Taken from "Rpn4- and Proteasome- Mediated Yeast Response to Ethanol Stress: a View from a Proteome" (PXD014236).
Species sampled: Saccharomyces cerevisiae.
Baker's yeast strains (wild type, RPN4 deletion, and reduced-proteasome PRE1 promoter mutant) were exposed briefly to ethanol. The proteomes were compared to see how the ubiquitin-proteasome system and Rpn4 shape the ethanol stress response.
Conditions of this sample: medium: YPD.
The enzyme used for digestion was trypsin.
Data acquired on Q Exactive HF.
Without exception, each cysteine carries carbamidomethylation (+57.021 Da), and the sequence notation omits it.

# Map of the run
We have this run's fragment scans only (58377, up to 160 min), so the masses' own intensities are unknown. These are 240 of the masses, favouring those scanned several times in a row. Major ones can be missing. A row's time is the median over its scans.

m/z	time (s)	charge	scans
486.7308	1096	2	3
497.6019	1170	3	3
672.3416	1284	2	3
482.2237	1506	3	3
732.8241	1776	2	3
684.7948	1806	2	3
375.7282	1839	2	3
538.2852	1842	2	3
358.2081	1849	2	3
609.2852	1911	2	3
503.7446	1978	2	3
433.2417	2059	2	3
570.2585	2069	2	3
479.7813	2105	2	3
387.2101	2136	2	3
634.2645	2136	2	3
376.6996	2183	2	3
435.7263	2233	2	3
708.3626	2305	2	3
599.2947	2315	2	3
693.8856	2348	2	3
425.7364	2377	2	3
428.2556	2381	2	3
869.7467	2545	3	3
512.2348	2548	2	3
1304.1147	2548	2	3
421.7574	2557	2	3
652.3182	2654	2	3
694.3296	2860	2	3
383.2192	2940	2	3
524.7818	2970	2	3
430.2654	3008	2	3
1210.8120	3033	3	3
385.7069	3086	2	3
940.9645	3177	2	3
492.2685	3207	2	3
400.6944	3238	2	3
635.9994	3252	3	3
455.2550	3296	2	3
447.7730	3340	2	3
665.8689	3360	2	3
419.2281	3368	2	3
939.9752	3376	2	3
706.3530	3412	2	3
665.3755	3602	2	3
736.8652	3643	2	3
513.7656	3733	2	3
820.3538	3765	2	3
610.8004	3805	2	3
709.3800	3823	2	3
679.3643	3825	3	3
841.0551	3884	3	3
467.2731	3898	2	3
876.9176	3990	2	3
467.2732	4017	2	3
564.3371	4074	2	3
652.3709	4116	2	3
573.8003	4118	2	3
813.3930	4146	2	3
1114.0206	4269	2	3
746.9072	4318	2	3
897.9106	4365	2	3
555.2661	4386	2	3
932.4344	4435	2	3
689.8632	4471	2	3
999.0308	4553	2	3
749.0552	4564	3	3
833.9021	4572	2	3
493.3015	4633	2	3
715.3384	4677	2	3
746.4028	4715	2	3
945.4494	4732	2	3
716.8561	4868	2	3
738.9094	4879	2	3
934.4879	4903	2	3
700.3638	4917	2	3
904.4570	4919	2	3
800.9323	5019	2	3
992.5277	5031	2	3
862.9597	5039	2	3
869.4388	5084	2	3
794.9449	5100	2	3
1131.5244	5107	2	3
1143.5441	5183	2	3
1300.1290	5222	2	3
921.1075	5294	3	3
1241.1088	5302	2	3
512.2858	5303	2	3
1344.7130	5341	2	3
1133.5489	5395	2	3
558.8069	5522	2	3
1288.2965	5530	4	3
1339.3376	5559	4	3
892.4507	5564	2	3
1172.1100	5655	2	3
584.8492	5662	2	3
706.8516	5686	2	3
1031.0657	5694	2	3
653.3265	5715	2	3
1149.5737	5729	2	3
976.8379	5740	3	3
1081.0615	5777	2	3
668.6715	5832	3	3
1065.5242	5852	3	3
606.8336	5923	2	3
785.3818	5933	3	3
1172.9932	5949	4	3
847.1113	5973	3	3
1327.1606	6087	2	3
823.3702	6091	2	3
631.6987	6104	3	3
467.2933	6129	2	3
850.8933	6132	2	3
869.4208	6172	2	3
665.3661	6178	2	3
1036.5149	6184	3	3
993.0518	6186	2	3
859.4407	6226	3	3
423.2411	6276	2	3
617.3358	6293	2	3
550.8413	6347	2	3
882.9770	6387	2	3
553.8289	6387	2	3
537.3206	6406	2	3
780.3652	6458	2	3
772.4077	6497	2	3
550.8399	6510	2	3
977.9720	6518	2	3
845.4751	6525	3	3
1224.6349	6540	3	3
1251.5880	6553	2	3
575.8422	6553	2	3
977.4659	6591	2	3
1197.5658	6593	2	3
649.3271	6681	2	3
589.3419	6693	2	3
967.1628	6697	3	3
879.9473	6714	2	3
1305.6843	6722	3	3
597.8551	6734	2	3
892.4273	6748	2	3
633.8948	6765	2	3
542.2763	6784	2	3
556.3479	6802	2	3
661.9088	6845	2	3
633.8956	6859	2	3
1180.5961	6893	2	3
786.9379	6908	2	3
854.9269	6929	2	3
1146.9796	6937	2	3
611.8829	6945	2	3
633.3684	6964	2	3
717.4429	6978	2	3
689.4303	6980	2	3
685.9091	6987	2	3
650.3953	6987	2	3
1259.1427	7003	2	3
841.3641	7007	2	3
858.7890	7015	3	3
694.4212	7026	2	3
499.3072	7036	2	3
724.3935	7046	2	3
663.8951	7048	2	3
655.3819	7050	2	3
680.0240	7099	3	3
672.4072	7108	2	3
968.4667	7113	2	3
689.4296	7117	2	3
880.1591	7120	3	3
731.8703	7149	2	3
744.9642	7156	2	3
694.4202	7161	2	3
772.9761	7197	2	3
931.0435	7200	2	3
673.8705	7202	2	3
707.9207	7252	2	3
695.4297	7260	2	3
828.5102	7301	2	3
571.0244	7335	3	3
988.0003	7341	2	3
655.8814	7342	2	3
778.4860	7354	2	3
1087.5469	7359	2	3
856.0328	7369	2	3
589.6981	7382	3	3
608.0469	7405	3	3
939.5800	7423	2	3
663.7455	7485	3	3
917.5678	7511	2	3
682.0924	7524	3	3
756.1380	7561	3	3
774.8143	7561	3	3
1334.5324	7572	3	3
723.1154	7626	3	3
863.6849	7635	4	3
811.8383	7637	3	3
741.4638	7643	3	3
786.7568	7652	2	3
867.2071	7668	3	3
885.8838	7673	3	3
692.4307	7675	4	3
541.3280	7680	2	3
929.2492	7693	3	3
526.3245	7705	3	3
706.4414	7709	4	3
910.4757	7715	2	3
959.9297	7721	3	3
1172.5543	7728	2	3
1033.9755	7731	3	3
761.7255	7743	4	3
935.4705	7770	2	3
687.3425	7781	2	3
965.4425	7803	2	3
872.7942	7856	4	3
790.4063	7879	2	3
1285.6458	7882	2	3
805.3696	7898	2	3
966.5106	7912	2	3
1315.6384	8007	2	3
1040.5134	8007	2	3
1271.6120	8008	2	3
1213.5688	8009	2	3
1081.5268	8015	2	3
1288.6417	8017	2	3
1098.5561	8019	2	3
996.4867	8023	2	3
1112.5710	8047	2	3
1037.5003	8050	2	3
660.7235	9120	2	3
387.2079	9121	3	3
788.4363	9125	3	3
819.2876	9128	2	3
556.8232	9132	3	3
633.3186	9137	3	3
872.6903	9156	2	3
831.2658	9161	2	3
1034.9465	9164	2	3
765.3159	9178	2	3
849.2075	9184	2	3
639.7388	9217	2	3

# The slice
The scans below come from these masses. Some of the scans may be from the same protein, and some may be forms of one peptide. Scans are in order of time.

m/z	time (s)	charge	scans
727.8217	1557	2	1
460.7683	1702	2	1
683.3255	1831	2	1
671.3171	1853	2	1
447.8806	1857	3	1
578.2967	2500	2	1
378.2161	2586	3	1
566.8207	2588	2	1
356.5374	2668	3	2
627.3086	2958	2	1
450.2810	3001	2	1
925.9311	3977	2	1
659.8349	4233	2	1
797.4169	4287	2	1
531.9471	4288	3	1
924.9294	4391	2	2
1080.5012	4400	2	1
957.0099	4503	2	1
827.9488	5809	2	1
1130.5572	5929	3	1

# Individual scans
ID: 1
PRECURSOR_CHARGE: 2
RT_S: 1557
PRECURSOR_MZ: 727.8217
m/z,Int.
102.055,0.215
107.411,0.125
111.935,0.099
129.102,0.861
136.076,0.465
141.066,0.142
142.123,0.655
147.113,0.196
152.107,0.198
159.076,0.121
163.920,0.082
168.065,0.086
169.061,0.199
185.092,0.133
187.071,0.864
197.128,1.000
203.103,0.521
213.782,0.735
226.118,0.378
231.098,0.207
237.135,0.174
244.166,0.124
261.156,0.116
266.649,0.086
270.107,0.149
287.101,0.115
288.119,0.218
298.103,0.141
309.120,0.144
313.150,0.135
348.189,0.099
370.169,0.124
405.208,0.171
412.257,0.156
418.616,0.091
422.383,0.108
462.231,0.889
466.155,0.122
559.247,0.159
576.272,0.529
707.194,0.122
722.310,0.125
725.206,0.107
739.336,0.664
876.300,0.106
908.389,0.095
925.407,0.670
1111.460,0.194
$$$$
Likeliest peptide: LTEGEGEYNGGSNK
Confidence: firm, 99%
Protein: NADPH dehydrogenase 2 (OYE2, Q03558)
Peak annotations:
| m/z | ion |
|---|---|
| 197.128 | b2-H2O+ |
| 462.231 | y5+ |
| 187.071 | int EG |
| 129.102 | y1-H2O+ |
| 925.407 | y9+ |
| 739.336 | y7+ |
| 576.272 | y6+ |
| 203.103 | int TE-CO |
| 136.076 | immonium Y |
| 288.119 | int TEG |
| 102.055 | immonium E |
| 231.098 | int TE |
| 169.061 | int EG-H2O |
| 147.113 | y1+ |
| 1111.460 | y11+ |
| 405.208 | y4+ |
| 559.247 | y6-NH3+ |
| 270.107 | int TEG-H2O |
| 722.310 | y7-NH3+ |
| 370.169 | y7++ |
| 159.076 | int EG-CO |
| 261.156 | y2+ |
| 348.189 | y3+ |

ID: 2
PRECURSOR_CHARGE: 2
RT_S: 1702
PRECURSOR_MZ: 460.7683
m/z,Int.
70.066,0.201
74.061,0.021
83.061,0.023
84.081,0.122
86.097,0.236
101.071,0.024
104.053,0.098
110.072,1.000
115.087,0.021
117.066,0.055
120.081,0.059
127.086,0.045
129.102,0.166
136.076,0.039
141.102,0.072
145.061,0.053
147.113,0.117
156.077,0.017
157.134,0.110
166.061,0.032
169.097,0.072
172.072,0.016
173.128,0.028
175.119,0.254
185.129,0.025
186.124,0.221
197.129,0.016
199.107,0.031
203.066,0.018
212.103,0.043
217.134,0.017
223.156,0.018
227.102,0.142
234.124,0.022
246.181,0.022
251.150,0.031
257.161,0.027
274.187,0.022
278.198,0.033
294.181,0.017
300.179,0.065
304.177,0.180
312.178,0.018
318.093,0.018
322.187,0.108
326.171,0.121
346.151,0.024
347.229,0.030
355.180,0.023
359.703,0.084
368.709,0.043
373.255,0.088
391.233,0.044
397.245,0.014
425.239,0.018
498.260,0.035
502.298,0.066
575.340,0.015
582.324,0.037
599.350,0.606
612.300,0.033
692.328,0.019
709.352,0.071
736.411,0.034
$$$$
Likeliest peptide: ALHPEVVR
Confidence: firm, 99%
Protein: NADPH dehydrogenase 2 (OYE2, Q03558) (or a close relative)
Peak annotations:
| m/z | ion |
|---|---|
| 110.072 | immonium H |
| 599.350 | y5+ |
| 175.119 | y1+ |
| 86.097 | immonium L/I |
| 70.066 | immonium P |
| 304.177 | b3-H2O+ |
| 227.102 | int PE |
| 326.171 | int PEV |
| 157.134 | a2+ |
| 322.187 | b3+ |
| 373.255 | y3+ |
| 359.703 | y6-H2O++ |
| 502.298 | y4+ |
| 300.179 | y5++ |
| 368.709 | y6++ |
| 582.324 | y5-NH3+ |
| 736.411 | y6+ |
| 251.150 | int LH |
| 199.107 | int PE-CO |
| 257.161 | y2-NH3+ |
| 185.129 | b2+ |
| 274.187 | y2+ |
| 425.239 | int PEVV |
| 223.156 | int LH-CO |

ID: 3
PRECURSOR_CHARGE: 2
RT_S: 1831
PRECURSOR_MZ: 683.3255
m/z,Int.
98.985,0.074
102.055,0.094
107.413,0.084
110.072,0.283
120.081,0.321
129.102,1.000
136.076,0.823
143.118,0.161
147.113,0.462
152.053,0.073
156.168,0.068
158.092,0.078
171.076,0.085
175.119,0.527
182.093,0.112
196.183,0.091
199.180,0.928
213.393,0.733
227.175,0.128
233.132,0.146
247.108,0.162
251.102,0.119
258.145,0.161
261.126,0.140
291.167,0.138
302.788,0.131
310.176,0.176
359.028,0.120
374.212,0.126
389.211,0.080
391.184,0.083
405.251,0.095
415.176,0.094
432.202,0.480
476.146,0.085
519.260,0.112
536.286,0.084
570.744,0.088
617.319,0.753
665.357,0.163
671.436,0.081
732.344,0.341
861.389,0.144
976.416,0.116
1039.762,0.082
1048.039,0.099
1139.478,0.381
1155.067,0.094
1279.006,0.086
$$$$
Likeliest peptide: IIYDEDGKPCR
Confidence: firm, 99%
Protein: Mitochondrial FAD-linked sulfhydryl oxidase ERV1 (ERV1, P27882)
Peak annotations:
| m/z | ion |
|---|---|
| 199.180 | a2+ |
| 136.076 | immonium Y |
| 617.319 | y5+ |
| 175.119 | y1+ |
| 432.202 | y3+ |
| 1139.478 | y9+ |
| 732.344 | y6+ |
| 861.389 | y7+ |
| 227.175 | b2+ |
| 976.416 | y8+ |
| 415.176 | y3-NH3+ |
| 102.055 | immonium E |
| 158.092 | y1-NH3+ |

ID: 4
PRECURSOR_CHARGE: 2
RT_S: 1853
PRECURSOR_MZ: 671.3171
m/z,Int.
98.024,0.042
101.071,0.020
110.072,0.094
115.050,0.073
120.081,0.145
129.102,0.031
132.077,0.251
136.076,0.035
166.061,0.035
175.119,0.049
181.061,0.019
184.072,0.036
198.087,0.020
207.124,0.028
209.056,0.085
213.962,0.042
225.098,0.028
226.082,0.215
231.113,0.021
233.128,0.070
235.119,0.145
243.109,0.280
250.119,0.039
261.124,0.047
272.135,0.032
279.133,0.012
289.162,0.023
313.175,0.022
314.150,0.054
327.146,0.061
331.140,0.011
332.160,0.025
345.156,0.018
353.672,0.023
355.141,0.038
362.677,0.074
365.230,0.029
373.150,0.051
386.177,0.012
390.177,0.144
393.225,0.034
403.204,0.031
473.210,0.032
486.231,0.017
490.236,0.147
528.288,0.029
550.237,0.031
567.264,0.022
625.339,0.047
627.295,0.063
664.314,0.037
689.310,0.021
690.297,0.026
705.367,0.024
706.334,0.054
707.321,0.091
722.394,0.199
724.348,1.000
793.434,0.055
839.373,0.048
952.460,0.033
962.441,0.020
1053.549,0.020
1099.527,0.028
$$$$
Likeliest peptide: NQFLDPHSNNR
Confidence: firm, 99%
Protein: NADPH dehydrogenase 2 (OYE2, Q03558)
Peak annotations:
| m/z | ion |
|---|---|
| 724.348 | y6+ |
| 243.109 | b2+ |
| 226.082 | b2-NH3+ |
| 490.236 | y4+ |
| 120.081 | immonium F |
| 235.119 | int PH |
| 390.177 | b3+ |
| 110.072 | immonium H |
| 707.321 | y6-NH3+ |
| 362.677 | y6++ |
| 627.295 | y5+ |
| 314.150 | y5++ |
| 706.334 | y6-H2O+ |
| 373.150 | b3-NH3+ |
| 175.119 | y1+ |
| 839.373 | y7+ |
| 952.460 | y8+ |
| 473.210 | y4-NH3+ |
| 272.135 | y2-NH3+ |
| 550.237 | int PHSNN |
| 403.204 | y3+ |
| 225.098 | b2-H2O+ |
| 207.124 | int PH-CO |
| 1099.527 | y9+ |
| 289.162 | y2+ |
| 353.672 | y6-H2O++ |
| 101.071 | immonium Q |
| 486.231 | b4-NH3+ |
| 386.177 | y3-NH3+ |

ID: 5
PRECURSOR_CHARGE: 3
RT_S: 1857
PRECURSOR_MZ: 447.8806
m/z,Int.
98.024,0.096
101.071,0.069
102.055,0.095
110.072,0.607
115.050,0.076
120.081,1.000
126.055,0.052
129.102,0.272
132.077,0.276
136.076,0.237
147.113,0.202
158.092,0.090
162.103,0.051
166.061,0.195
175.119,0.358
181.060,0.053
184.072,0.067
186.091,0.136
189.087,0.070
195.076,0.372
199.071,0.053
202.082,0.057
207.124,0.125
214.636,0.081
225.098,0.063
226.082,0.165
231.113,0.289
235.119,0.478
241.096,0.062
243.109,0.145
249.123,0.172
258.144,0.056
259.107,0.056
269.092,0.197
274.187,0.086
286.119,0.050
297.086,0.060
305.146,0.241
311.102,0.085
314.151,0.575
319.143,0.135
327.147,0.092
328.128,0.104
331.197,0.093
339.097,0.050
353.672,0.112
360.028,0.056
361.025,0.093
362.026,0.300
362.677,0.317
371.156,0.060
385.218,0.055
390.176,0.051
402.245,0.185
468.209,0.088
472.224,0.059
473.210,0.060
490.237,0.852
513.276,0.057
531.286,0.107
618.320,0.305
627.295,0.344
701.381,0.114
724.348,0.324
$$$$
Same neutral mass as scan 4, at another charge and at about the same time. The peaks in common include that scan's b2+, b3+, y1+, y4+, y5+, y5++, y6+ and y6++.
Likeliest peptide: NQFLDPHSNNR
Confidence: firm, 99%
Protein: NADPH dehydrogenase 2 (OYE2, Q03558)
Peak annotations:
| m/z | ion |
|---|---|
| 120.081 | immonium F |
| 490.237 | y4+ |
| 110.072 | immonium H |
| 314.151 | y5++ |
| 235.119 | int PH |
| 175.119 | y1+ |
| 627.295 | y5+ |
| 724.348 | y6+ |
| 362.677 | y6++ |
| 305.146 | y5-H2O++ |
| 226.082 | b2-NH3+ |
| 243.109 | b2+ |
| 207.124 | int PH-CO |
| 353.672 | y6-H2O++ |
| 158.092 | y1-NH3+ |
| 101.071 | immonium Q |
| 184.072 | int SN-H2O |
| 225.098 | b2-H2O+ |
| 473.210 | y4-NH3+ |
| 472.224 | y4-H2O+ |
| 202.082 | int SN |
| 390.176 | b3+ |

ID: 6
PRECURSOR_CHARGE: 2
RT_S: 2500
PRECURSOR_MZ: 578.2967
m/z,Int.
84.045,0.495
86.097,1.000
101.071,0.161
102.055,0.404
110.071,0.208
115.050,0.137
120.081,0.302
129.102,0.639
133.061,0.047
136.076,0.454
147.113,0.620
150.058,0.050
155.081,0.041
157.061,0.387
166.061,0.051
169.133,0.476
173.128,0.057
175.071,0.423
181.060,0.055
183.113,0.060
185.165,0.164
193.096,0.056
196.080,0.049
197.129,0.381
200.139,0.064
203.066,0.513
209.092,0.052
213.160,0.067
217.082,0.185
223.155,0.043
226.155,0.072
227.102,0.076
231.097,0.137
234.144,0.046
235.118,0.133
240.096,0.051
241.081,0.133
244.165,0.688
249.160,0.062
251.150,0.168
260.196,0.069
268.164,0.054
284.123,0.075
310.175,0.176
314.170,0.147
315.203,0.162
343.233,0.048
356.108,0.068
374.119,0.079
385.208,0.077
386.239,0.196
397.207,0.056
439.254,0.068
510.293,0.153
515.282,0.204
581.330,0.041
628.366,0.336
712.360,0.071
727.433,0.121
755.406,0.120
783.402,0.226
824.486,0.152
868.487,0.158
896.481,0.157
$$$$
Likeliest peptide: SDEPVIEAAPK
Confidence: firm, 99%
Protein: AP-3 complex subunit delta (APL5, Q08951)
Peak annotations:
| m/z | ion |
|---|---|
| 86.097 | immonium L/I |
| 244.165 | y2+ |
| 129.102 | y1-H2O+ |
| 147.113 | y1+ |
| 203.066 | b2+ |
| 84.045 | immonium E-H2O |
| 175.071 | a2+ |
| 102.055 | immonium E |
| 628.366 | y6+ |
| 515.282 | y5+ |
| 386.239 | y4+ |
| 315.203 | y3+ |
| 510.293 | int PVIEA |
| 824.486 | y8+ |
| 314.170 | int IEA |
| 727.433 | y7+ |
| 385.208 | int IEAA |
| 226.155 | y2-H2O+ |
| 439.254 | int EPVI |
| 581.330 | int PVIEAA |

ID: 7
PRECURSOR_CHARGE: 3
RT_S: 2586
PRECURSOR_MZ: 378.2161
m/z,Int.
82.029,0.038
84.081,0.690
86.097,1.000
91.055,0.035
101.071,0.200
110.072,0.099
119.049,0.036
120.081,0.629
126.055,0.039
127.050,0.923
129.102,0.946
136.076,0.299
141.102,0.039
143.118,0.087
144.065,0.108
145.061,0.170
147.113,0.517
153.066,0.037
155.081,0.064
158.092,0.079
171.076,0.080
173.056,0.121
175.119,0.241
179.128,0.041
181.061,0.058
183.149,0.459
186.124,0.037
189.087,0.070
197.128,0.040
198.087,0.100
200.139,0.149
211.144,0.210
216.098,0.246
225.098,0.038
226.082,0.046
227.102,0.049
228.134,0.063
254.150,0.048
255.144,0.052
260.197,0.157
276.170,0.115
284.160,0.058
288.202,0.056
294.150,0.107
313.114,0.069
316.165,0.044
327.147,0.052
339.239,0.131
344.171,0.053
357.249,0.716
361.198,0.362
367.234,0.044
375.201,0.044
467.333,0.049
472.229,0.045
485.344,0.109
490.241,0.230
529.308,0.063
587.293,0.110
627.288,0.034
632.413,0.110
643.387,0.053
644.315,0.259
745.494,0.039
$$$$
Likeliest peptide: GDTNLFKPIK
Confidence: firm, 99%
Protein: NADPH dehydrogenase 2 (OYE2, Q03558)
Peak annotations:
| m/z | ion |
|---|---|
| 86.097 | immonium L/I |
| 129.102 | y1-H2O+ |
| 357.249 | y3+ |
| 84.081 | immonium K-NH3 |
| 120.081 | immonium F |
| 147.113 | y1+ |
| 145.061 | a2+ |
| 260.197 | y2+ |
| 339.239 | y3-H2O+ |
| 173.056 | b2+ |
| 632.413 | y5+ |
| 485.344 | y4+ |
| 529.308 | y9-H2O++ |
| 467.333 | y4-H2O+ |
| 375.201 | int NLF |
| 179.128 | y3++ |
| 745.494 | y6+ |

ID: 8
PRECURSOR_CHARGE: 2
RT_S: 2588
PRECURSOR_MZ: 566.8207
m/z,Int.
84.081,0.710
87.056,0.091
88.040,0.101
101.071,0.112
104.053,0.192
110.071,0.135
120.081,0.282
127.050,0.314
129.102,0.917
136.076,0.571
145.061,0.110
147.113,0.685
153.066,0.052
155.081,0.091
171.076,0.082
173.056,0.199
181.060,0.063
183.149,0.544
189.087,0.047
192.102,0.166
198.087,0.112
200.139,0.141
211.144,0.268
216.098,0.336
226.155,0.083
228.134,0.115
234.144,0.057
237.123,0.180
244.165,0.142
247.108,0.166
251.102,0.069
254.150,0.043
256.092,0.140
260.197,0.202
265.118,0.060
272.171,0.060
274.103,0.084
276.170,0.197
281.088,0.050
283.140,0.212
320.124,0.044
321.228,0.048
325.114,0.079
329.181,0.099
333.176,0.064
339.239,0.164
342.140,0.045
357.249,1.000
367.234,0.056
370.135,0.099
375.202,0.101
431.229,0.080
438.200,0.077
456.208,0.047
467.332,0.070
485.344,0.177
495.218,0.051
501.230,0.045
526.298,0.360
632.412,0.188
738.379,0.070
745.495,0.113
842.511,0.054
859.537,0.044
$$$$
Same neutral mass as scan 7, in a different charge state and at about the same time. Recurring here: scan 7's b2+, y1+, y2+, y3+, y4+, y5+ and y6+.
Likeliest peptide: GDTNLFKPIK
Confidence: firm, 99%
Protein: NADPH dehydrogenase 2 (OYE2, Q03558)
Peak annotations:
| m/z | ion |
|---|---|
| 357.249 | y3+ |
| 129.102 | y1-H2O+ |
| 84.081 | immonium K-NH3 |
| 147.113 | y1+ |
| 120.081 | immonium F |
| 260.197 | y2+ |
| 173.056 | b2+ |
| 632.412 | y5+ |
| 485.344 | y4+ |
| 339.239 | y3-H2O+ |
| 256.092 | b3-H2O+ |
| 745.495 | y6+ |
| 145.061 | a2+ |
| 88.040 | immonium D |
| 375.202 | int NLF |
| 370.135 | b4-H2O+ |
| 329.181 | int TNL |
| 87.056 | immonium N |
| 274.103 | b3+ |
| 467.332 | y4-H2O+ |
| 842.511 | y7-NH3+ |
| 501.230 | b5+ |
| 859.537 | y7+ |

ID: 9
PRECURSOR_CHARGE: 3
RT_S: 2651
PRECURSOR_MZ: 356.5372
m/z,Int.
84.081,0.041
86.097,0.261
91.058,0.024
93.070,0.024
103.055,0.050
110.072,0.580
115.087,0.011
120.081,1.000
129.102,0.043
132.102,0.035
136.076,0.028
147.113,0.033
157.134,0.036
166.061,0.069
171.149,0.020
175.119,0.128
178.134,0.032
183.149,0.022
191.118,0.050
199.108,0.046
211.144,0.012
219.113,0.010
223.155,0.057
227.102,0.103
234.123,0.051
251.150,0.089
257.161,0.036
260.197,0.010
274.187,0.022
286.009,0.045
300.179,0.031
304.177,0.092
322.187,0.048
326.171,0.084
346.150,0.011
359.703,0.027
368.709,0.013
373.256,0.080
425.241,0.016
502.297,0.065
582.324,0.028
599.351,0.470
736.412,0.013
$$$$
Relative to scan 2, this peptide measures about 147.07 Da heavier. Shared peaks include scan 2's y1+, y2+, y3+, y4+, y5+, y5++, y6+ and y6++.
Likeliest peptide: FALHPEVVR
Confidence: firm, 99%
Protein: NADPH dehydrogenase 2 (OYE2, Q03558)
Peak annotations:
| m/z | ion |
|---|---|
| 120.081 | immonium F |
| 110.072 | immonium H |
| 599.351 | y5+ |
| 86.097 | immonium L/I |
| 175.119 | y1+ |
| 227.102 | int PE |
| 251.150 | int LH |
| 326.171 | int PEV |
| 373.256 | y3+ |
| 502.297 | y4+ |
| 223.155 | int LH-CO |
| 191.118 | a2+ |
| 322.187 | int ALH |
| 199.108 | int PE-CO |
| 257.161 | y2-NH3+ |
| 300.179 | y5++ |
| 582.324 | y5-NH3+ |
| 359.703 | y6-H2O++ |
| 274.187 | y2+ |
| 425.241 | int PEVV |
| 736.412 | y6+ |
| 368.709 | y6++ |
| 219.113 | b2+ |

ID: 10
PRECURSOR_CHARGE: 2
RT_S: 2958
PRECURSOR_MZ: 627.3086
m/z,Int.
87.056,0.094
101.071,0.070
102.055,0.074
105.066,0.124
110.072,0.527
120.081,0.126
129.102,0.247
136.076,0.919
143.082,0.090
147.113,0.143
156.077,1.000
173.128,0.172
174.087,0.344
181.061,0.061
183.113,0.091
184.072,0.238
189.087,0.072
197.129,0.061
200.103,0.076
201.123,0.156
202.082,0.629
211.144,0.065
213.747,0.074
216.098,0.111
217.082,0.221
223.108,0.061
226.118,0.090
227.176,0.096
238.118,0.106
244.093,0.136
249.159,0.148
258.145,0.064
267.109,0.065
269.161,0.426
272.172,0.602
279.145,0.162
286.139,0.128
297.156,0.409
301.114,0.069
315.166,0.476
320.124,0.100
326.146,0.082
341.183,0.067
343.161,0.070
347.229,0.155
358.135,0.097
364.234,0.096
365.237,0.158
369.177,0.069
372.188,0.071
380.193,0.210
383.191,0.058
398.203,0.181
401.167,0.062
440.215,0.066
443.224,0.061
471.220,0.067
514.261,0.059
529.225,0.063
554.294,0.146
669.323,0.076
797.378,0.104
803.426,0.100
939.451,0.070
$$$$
Likeliest peptide: NSIAAGADGVEIH
Confidence: firm, 99%
Protein: NADPH dehydrogenase 2 (OYE2, Q03558) (or a close relative)
Peak annotations:
| m/z | ion |
|---|---|
| 156.077 | y1+ |
| 202.082 | b2+ |
| 110.072 | immonium H |
| 315.166 | b3+ |
| 269.161 | y2+ |
| 297.156 | b3-H2O+ |
| 174.087 | a2+ |
| 184.072 | b2-H2O+ |
| 380.193 | y3-H2O+ |
| 398.203 | y3+ |
| 173.128 | int SI-CO |
| 201.123 | int SI |
| 554.294 | y5+ |
| 244.093 | int GAD |
| 286.139 | int GVE |
| 797.378 | y8+ |
| 87.056 | a1+ |
| 183.113 | int SI-H2O |
| 143.082 | int AA |
| 669.323 | y6+ |
| 200.103 | int AAG |
| 102.055 | immonium E |
| 343.161 | int ADGV |
| 939.451 | y10+ |
| 369.177 | b4-NH3+ |
| 301.114 | int GADG |
| 440.215 | b5-NH3+ |
| 401.167 | int DGVE |
| 514.261 | b6+ |

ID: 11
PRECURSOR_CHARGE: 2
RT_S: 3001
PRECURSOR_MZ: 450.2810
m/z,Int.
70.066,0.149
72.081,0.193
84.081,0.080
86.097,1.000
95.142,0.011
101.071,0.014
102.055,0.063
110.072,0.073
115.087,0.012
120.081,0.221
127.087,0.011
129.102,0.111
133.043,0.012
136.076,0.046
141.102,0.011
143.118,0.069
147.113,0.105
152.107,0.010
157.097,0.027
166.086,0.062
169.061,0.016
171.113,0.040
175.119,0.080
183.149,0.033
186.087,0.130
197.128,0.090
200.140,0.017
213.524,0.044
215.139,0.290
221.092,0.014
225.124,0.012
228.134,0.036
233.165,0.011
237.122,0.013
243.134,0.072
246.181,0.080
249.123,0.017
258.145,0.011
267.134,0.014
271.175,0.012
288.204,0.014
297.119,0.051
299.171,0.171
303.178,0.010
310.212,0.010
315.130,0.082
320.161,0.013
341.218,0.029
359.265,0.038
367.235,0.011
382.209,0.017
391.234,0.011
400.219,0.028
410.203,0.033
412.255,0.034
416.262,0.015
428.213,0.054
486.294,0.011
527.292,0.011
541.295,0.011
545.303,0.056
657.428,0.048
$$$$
Likeliest peptide: LEANLIVK
Confidence: good, 95%
Protein: AP-3 complex subunit delta (APL5, Q08951)
Peak annotations:
| m/z | ion |
|---|---|
| 86.097 | immonium L/I |
| 215.139 | a2+ |
| 72.081 | immonium V |
| 299.171 | int ANL |
| 186.087 | int AN |
| 129.102 | y1-H2O+ |
| 147.113 | y1+ |
| 315.130 | int EAN |
| 84.081 | immonium K-NH3 |
| 246.181 | y2+ |
| 243.134 | b2+ |
| 102.055 | immonium E |
| 428.213 | b4+ |
| 297.119 | int EAN-H2O |
| 657.428 | y6+ |
| 359.265 | y3+ |
| 228.134 | int NL |
| 412.255 | int ANLI |
| 410.203 | b4-H2O+ |
| 341.218 | int NLI |
| 400.219 | a4+ |
| 200.140 | int NL-CO |
| 225.124 | b2-H2O+ |
| 541.295 | b5+ |

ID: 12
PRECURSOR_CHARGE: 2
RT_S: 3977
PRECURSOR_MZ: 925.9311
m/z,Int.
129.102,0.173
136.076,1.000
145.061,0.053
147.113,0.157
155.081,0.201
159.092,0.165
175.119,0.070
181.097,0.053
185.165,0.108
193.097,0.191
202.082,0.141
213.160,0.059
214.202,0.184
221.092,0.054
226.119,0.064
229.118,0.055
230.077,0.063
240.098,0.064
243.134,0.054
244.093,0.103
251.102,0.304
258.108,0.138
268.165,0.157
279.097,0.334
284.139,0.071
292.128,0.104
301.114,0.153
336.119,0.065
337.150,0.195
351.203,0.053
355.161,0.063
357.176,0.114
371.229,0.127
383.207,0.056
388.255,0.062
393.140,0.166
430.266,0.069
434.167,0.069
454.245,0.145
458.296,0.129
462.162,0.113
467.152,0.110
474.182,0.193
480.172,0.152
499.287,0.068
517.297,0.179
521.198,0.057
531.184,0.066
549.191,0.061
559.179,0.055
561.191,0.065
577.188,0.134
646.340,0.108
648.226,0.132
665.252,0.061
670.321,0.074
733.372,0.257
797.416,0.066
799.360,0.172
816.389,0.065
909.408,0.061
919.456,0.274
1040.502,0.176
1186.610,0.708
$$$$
Likeliest peptide: SGGYDNAPGIWSEEQIK
Confidence: firm, 99%
Protein: NADPH dehydrogenase 2 (OYE2, Q03558)
Peak annotations:
| m/z | ion |
|---|---|
| 136.076 | immonium Y |
| 1186.610 | y10+ |
| 279.097 | int YD |
| 251.102 | int YD-CO |
| 919.456 | y7+ |
| 733.372 | y6+ |
| 155.081 | int PG |
| 474.182 | int SEEQ |
| 193.097 | int GY-CO |
| 517.297 | y4+ |
| 129.102 | y1-H2O+ |
| 393.140 | int YDN |
| 159.092 | immonium W |
| 147.113 | y1+ |
| 268.165 | int PGI |
| 301.114 | int DNA |
| 480.172 | b5+ |
| 454.245 | int PGIW |
| 202.082 | b3+ |
| 258.108 | int EQ |
| 577.188 | b6-NH3+ |
| 648.226 | b7-NH3+ |
| 371.229 | y3-NH3+ |
| 462.162 | b5-H2O+ |
| 646.340 | y5+ |
| 670.321 | int PGIWSE |
| 499.287 | y4-H2O+ |
| 336.119 | int GYD |
| 816.389 | y14-H2O++ |
| 240.098 | int EQ-H2O |
| 226.119 | int APG |
| 230.077 | int DN |
| 388.255 | y3+ |
| 665.252 | b7+ |
| 221.092 | int GY |
| 145.061 | b2+ |

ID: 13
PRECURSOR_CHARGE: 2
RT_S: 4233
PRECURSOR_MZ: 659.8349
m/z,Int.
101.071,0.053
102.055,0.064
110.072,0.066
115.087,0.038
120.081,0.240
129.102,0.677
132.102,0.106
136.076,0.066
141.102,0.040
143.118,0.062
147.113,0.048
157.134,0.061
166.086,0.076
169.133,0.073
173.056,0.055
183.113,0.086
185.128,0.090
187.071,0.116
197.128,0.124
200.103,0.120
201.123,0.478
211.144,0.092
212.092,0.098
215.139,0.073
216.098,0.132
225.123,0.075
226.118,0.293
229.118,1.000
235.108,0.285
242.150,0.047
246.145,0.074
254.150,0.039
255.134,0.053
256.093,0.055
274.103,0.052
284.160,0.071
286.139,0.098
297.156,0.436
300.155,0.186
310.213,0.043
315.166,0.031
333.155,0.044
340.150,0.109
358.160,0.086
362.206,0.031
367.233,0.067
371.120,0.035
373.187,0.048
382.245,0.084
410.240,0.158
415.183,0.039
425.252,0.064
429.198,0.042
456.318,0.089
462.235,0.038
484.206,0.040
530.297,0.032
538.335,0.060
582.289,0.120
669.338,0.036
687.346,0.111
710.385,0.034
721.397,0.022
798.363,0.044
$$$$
Likeliest peptide: DFKPQALGDTNL
Confidence: tentative, 45%
Protein: NADPH dehydrogenase 2 (OYE2, Q03558), if the peptide is right
Peak annotations:
| m/z | ion |
|---|---|
| 229.118 | y2-NH3+ |
| 297.156 | int PQA |
| 235.108 | a2+ |
| 120.081 | immonium F |
| 410.240 | int PQAL |
| 582.289 | int PQALGD |
| 687.346 | b6+ |
| 132.102 | y1+ |
| 286.139 | int LGD |
| 246.145 | y2+ |
| 425.252 | int KPQA |
| 256.093 | int GDT-H2O |
| 101.071 | immonium Q |
| 274.103 | int GDT |
| 373.187 | b3-H2O+ |
| 242.150 | int ALG |
| 669.338 | b6-H2O+ |

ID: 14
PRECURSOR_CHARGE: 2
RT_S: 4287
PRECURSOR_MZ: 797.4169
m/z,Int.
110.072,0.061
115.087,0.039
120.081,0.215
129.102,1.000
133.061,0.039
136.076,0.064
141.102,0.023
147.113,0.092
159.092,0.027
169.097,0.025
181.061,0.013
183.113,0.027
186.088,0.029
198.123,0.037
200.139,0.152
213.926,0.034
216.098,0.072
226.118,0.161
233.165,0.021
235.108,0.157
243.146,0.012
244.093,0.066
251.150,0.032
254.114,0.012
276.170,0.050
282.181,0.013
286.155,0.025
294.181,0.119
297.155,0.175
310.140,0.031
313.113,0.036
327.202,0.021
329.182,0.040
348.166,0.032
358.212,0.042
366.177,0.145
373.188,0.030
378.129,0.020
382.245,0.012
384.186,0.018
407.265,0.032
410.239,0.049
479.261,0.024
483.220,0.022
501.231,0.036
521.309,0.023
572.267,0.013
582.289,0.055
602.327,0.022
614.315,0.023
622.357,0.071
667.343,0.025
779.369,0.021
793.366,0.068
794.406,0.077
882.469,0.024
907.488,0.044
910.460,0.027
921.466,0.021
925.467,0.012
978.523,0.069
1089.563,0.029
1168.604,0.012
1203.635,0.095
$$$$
Likeliest peptide: DFKPQALGDTNLFK
Confidence: firm, 99%
Protein: NADPH dehydrogenase 2 (OYE2, Q03558)
Peak annotations:
| m/z | ion |
|---|---|
| 129.102 | y1-H2O+ |
| 120.081 | immonium F |
| 297.155 | int PQA |
| 235.108 | a2+ |
| 294.181 | y2+ |
| 1203.635 | y11+ |
| 147.113 | y1+ |
| 794.406 | y7+ |
| 622.357 | y5+ |
| 978.523 | y9+ |
| 582.289 | int PQALGD |
| 276.170 | y2-H2O+ |
| 410.239 | int PQAL |
| 907.488 | y8+ |
| 329.182 | int TNL |
| 407.265 | y3+ |
| 373.188 | b3-H2O+ |
| 1089.563 | y10-NH3+ |
| 521.309 | y4+ |
| 602.327 | y11++ |

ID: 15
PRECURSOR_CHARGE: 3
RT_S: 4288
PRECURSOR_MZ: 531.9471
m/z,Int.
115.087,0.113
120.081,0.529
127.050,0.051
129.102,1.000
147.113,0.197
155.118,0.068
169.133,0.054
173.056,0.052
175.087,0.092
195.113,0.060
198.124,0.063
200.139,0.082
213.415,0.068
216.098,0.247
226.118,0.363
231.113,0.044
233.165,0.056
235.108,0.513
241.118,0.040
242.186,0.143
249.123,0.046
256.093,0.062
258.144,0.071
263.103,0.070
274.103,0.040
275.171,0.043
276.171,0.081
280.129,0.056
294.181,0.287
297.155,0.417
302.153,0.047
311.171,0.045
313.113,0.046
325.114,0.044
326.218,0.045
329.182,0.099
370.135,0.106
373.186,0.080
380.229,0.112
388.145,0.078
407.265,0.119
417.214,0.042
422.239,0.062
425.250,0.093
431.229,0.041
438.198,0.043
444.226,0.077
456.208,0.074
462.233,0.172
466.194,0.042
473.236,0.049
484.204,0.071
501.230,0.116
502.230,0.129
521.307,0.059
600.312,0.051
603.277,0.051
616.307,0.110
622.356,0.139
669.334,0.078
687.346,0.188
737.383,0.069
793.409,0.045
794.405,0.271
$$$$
The same neutral mass as scan 14, at another charge and at about the same time. Recurring here: scan 14's y1+, y2+, y3+, y4+, y5+ and y7+.
Likeliest peptide: DFKPQALGDTNLFK
Confidence: firm, 99%
Protein: NADPH dehydrogenase 2 (OYE2, Q03558)
Peak annotations:
| m/z | ion |
|---|---|
| 129.102 | y1-H2O+ |
| 120.081 | immonium F |
| 235.108 | a2+ |
| 297.155 | int PQA |
| 294.181 | y2+ |
| 794.405 | y7+ |
| 147.113 | y1+ |
| 687.346 | b6+ |
| 622.356 | y5+ |
| 407.265 | y3+ |
| 616.307 | b5+ |
| 329.182 | int TNL |
| 425.250 | int KPQA |
| 276.171 | y2-H2O+ |
| 373.186 | b3-H2O+ |
| 669.334 | b6-H2O+ |
| 388.145 | int GDTN |
| 263.103 | b2+ |
| 737.383 | y6+ |
| 256.093 | int GDT-H2O |
| 521.307 | y4+ |
| 311.171 | int TNL-H2O |
| 274.103 | int GDT |

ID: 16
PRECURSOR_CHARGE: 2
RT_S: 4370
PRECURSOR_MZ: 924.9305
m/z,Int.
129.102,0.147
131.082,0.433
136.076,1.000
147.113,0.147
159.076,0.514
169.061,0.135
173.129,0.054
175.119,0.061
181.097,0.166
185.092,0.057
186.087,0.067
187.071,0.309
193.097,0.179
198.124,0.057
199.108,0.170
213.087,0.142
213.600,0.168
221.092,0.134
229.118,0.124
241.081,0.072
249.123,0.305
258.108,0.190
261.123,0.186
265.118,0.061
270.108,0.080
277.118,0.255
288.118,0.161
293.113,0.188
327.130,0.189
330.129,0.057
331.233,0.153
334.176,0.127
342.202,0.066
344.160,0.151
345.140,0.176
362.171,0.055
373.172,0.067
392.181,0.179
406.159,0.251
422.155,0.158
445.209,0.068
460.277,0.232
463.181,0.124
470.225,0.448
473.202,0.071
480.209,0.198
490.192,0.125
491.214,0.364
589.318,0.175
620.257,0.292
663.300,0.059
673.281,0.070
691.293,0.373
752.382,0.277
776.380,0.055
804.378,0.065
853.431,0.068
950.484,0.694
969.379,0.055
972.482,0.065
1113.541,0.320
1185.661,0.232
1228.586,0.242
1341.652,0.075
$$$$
Likeliest peptide: SAEGYIDYPTYEEALK
Confidence: firm, 99%
Protein: NADPH dehydrogenase 2 (OYE2, Q03558)
Peak annotations:
| m/z | ion |
|---|---|
| 136.076 | immonium Y |
| 950.484 | y8+ |
| 159.076 | b2+ |
| 131.082 | a2+ |
| 691.293 | int PTYEEA |
| 491.214 | int PTYE |
| 1113.541 | y9+ |
| 187.071 | int EG |
| 620.257 | int PTYEE |
| 752.382 | y6+ |
| 460.277 | y4+ |
| 258.108 | int AEG |
| 327.130 | b4-H2O+ |
| 293.113 | int YE |
| 261.123 | int YP |
| 392.181 | int YID |
| 193.097 | int GY-CO |
| 345.140 | b4+ |
| 589.318 | y5+ |
| 199.108 | int PT |
| 181.097 | int PT-H2O |
| 288.118 | b3+ |
| 422.155 | int YEE |
| 331.233 | y3+ |
| 344.160 | int YPT-H2O |
| 147.113 | y1+ |
| 129.102 | y1-H2O+ |
| 169.061 | int EG-H2O |
| 221.092 | int GY |
| 334.176 | int GYI |
| 490.192 | b5-H2O+ |
| 229.118 | int ID |
| 270.108 | b3-H2O+ |
| 1341.652 | y11+ |
| 853.431 | y7+ |
| 265.118 | int TY |
| 330.129 | int EEA |
| 362.171 | int YPT |

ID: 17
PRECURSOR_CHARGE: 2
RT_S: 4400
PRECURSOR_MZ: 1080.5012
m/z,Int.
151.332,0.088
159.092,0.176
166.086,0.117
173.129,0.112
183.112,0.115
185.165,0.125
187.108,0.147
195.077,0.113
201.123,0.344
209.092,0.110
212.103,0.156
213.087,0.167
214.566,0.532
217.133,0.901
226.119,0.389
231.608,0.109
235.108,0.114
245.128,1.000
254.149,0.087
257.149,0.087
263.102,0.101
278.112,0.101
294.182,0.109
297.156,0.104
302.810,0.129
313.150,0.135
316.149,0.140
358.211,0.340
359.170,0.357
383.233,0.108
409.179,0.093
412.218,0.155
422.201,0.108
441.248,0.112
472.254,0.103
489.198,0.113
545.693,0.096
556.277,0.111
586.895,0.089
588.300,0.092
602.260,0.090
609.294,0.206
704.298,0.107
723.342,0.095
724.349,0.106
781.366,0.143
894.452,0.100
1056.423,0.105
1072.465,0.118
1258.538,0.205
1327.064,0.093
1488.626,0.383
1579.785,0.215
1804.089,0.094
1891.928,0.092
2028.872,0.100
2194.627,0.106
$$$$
Likeliest peptide: VTNPFLTEGEGEYNGGSNKF
Confidence: good, 90%
Protein: NADPH dehydrogenase 2 (OYE2, Q03558)
Peak annotations:
| m/z | ion |
|---|---|
| 1488.626 | y14+ |
| 359.170 | int NPF |
| 201.123 | b2+ |
| 358.211 | int PFL |
| 609.294 | y6+ |
| 1258.538 | y12+ |
| 412.218 | b4+ |
| 313.150 | int TNP |
| 1072.465 | y10+ |
| 166.086 | y1+ |
| 183.112 | b2-H2O+ |
| 173.129 | a2+ |
| 294.182 | y2+ |
| 297.156 | b3-H2O+ |
| 472.254 | int NPFL |
| 723.342 | y7+ |
| 588.300 | int PFLTE |

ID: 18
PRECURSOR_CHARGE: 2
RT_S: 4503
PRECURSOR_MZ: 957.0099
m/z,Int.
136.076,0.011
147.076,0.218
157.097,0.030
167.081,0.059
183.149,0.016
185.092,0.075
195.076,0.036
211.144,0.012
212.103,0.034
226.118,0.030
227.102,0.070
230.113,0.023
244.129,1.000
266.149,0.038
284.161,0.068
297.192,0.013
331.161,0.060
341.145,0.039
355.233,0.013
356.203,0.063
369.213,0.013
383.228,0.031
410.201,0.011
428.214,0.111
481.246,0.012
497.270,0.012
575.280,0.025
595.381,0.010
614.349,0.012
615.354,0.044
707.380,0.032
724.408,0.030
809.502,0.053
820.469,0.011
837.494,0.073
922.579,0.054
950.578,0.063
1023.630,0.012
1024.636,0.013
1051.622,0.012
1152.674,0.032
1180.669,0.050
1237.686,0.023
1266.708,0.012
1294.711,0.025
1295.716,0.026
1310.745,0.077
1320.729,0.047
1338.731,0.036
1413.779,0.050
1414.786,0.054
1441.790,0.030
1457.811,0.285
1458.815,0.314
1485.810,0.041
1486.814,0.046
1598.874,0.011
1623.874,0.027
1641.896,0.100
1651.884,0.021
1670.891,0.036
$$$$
Likeliest peptide: AQRPGTLIITEGTFPSPQ
Confidence: firm, 99%
Protein: NADPH dehydrogenase 2 (OYE2, Q03558)
Peak annotations:
| m/z | ion |
|---|---|
| 244.129 | y2+ |
| 1458.815 | a14+ 13C |
| 1457.811 | a14+ |
| 147.076 | y1+ |
| 428.214 | y4+ |
| 1310.745 | a13+ |
| 185.092 | int PS |
| 837.494 | b8+ |
| 227.102 | y2-NH3+ |
| 950.578 | b9+ |
| 356.203 | b3+ |
| 331.161 | y3+ |
| 167.081 | int PS-H2O |
| 922.579 | a9+ |
| 809.502 | a8+ |
| 1180.669 | b11+ |
| 1320.729 | b13-H2O+ |
| 1486.814 | b14+ 13C |
| 1485.810 | b14+ |
| 1338.731 | b13+ |
| 707.380 | b7-NH3+ |
| 1152.674 | a11+ |
| 157.097 | int PS-CO |
| 724.408 | b7+ |
| 226.118 | y2-H2O+ |
| 575.280 | y5+ |
| 1237.686 | b12+ |
| 1651.884 | b16-H2O+ |
| 369.213 | int PGTL |
| 1024.636 | a10+ 13C |
| 1051.622 | b10+ |
| 1023.630 | a10+ |
| 820.469 | b8-NH3+ |
| 410.201 | y4-H2O+ |
| 595.381 | int PGTLII |

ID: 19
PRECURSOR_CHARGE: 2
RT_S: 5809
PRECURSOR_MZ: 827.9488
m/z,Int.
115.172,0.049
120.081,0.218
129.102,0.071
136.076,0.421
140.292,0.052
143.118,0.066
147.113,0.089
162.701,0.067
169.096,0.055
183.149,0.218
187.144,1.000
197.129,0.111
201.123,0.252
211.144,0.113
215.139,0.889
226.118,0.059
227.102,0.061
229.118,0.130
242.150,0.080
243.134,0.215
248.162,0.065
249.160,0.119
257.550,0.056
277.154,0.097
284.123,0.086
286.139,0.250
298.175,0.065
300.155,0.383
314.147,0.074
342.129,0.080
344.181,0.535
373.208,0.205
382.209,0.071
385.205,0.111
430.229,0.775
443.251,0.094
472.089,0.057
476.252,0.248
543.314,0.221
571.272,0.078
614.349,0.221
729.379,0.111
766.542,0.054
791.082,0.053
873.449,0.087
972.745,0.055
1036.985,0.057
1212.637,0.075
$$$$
Likeliest peptide: TLEVVDAVVDAIGPEK
Confidence: firm, 99%
Protein: NADPH dehydrogenase 2 (OYE2, Q03558)
Peak annotations:
| m/z | ion |
|---|---|
| 187.144 | a2+ |
| 215.139 | b2+ |
| 430.229 | y4+ |
| 344.181 | b3+ |
| 300.155 | int DAI |
| 201.123 | int EV-CO |
| 286.139 | int VDA |
| 614.349 | y6+ |
| 543.314 | y5+ |
| 243.134 | int LE |
| 373.208 | y3+ |
| 229.118 | int EV |
| 385.205 | int VVDA |
| 729.379 | y7+ |
| 197.129 | b2-H2O+ |
| 443.251 | b4+ |
| 147.113 | y1+ |
| 284.123 | int GPE |
| 242.150 | int AIG |
| 1212.637 | y12+ |
| 129.102 | y1-H2O+ |
| 227.102 | int PE |

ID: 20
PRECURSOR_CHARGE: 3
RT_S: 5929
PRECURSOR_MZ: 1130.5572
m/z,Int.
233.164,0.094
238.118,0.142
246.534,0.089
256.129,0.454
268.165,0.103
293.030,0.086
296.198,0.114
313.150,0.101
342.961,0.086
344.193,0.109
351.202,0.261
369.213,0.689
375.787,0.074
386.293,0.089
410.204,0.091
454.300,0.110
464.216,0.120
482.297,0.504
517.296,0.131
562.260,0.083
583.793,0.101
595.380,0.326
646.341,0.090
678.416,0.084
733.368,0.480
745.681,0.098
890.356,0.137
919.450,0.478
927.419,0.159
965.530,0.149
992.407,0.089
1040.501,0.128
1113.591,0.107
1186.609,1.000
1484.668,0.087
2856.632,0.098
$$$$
Compared with scan 12, the neutral mass is about 1538.80 Da heavier. The peaks in common include scan 12's y4+, y5+, y6+, y7+ and y10+.
Likeliest peptide: PGTLIITEGTFPSPQSGGYDNAPGIWSEEQIK
Confidence: good, 90%
Protein: NADPH dehydrogenase 2 (OYE2, Q03558)
Peak annotations:
| m/z | ion |
|---|---|
| 1186.609 | y10+ |
| 369.213 | b4+ |
| 482.297 | b5+ |
| 733.368 | y6+ |
| 919.450 | y7+ |
| 256.129 | b3+ |
| 595.380 | b6+ |
| 351.202 | b4-H2O+ |
| 965.530 | b10-H2O+ |
| 238.118 | b3-H2O+ |
| 517.296 | y4+ |
| 454.300 | a5+ |
| 268.165 | int PGI |
| 313.150 | int SPQ |
| 410.204 | int PSPQ |
| 646.341 | y5+ |
| 678.416 | b7-H2O+ |

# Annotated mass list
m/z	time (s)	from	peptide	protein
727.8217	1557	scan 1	LTEGEGEYNGGSNK	OYE2
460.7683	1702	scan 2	ALHPEVVR	OYE2 (or a close relative)
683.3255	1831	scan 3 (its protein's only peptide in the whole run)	IIYDEDGKPCR	ERV1 (rests on one peptide)
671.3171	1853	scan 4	NQFLDPHSNNR	OYE2
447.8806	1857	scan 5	NQFLDPHSNNR	OYE2
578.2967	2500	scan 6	SDEPVIEAAPK	APL5
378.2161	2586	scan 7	GDTNLFKPIK	OYE2
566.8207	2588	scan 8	GDTNLFKPIK	OYE2
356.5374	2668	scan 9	FALHPEVVR	OYE2
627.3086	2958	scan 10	NSIAAGADGVEIH	OYE2 (or a close relative)
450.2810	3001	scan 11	LEANLIVK	APL5
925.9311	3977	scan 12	SGGYDNAPGIWSEEQIK	OYE2
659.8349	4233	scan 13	DFKPQALGDTNL (only a guess)	OYE2, if the peptide is right
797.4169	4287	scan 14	DFKPQALGDTNLFK	OYE2
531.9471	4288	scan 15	DFKPQALGDTNLFK	OYE2
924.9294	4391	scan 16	SAEGYIDYPTYEEALK	OYE2
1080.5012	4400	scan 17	VTNPFLTEGEGEYNGGSNKF	OYE2
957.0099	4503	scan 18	AQRPGTLIITEGTFPSPQ	OYE2
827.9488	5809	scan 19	TLEVVDAVVDAIGPEK	OYE2
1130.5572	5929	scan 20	PGTLIITEGTFPSPQSGGYDNAPGIWSEEQIK	OYE2

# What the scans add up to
- Scans 1, 2, 4, 5, 7, 8, 9, 10, 12, 14, 15, 16, 17, 18, 19 and 20: 13 peptides of NADPH dehydrogenase 2 (OYE2, Q03558). These scans cover residues 6-22, 62-96, 180-192, 200-210, 225-240, 293-312, 327-335 and 379-394 of its 400 residues. 2 of the peptides could also come from a close relative. Scan 13 may belong here too.
- Scans 6 and 11: 2 peptides of AP-3 complex subunit delta (APL5, Q08951). These scans cover residues 798-808 and 874-881 of its 932 residues.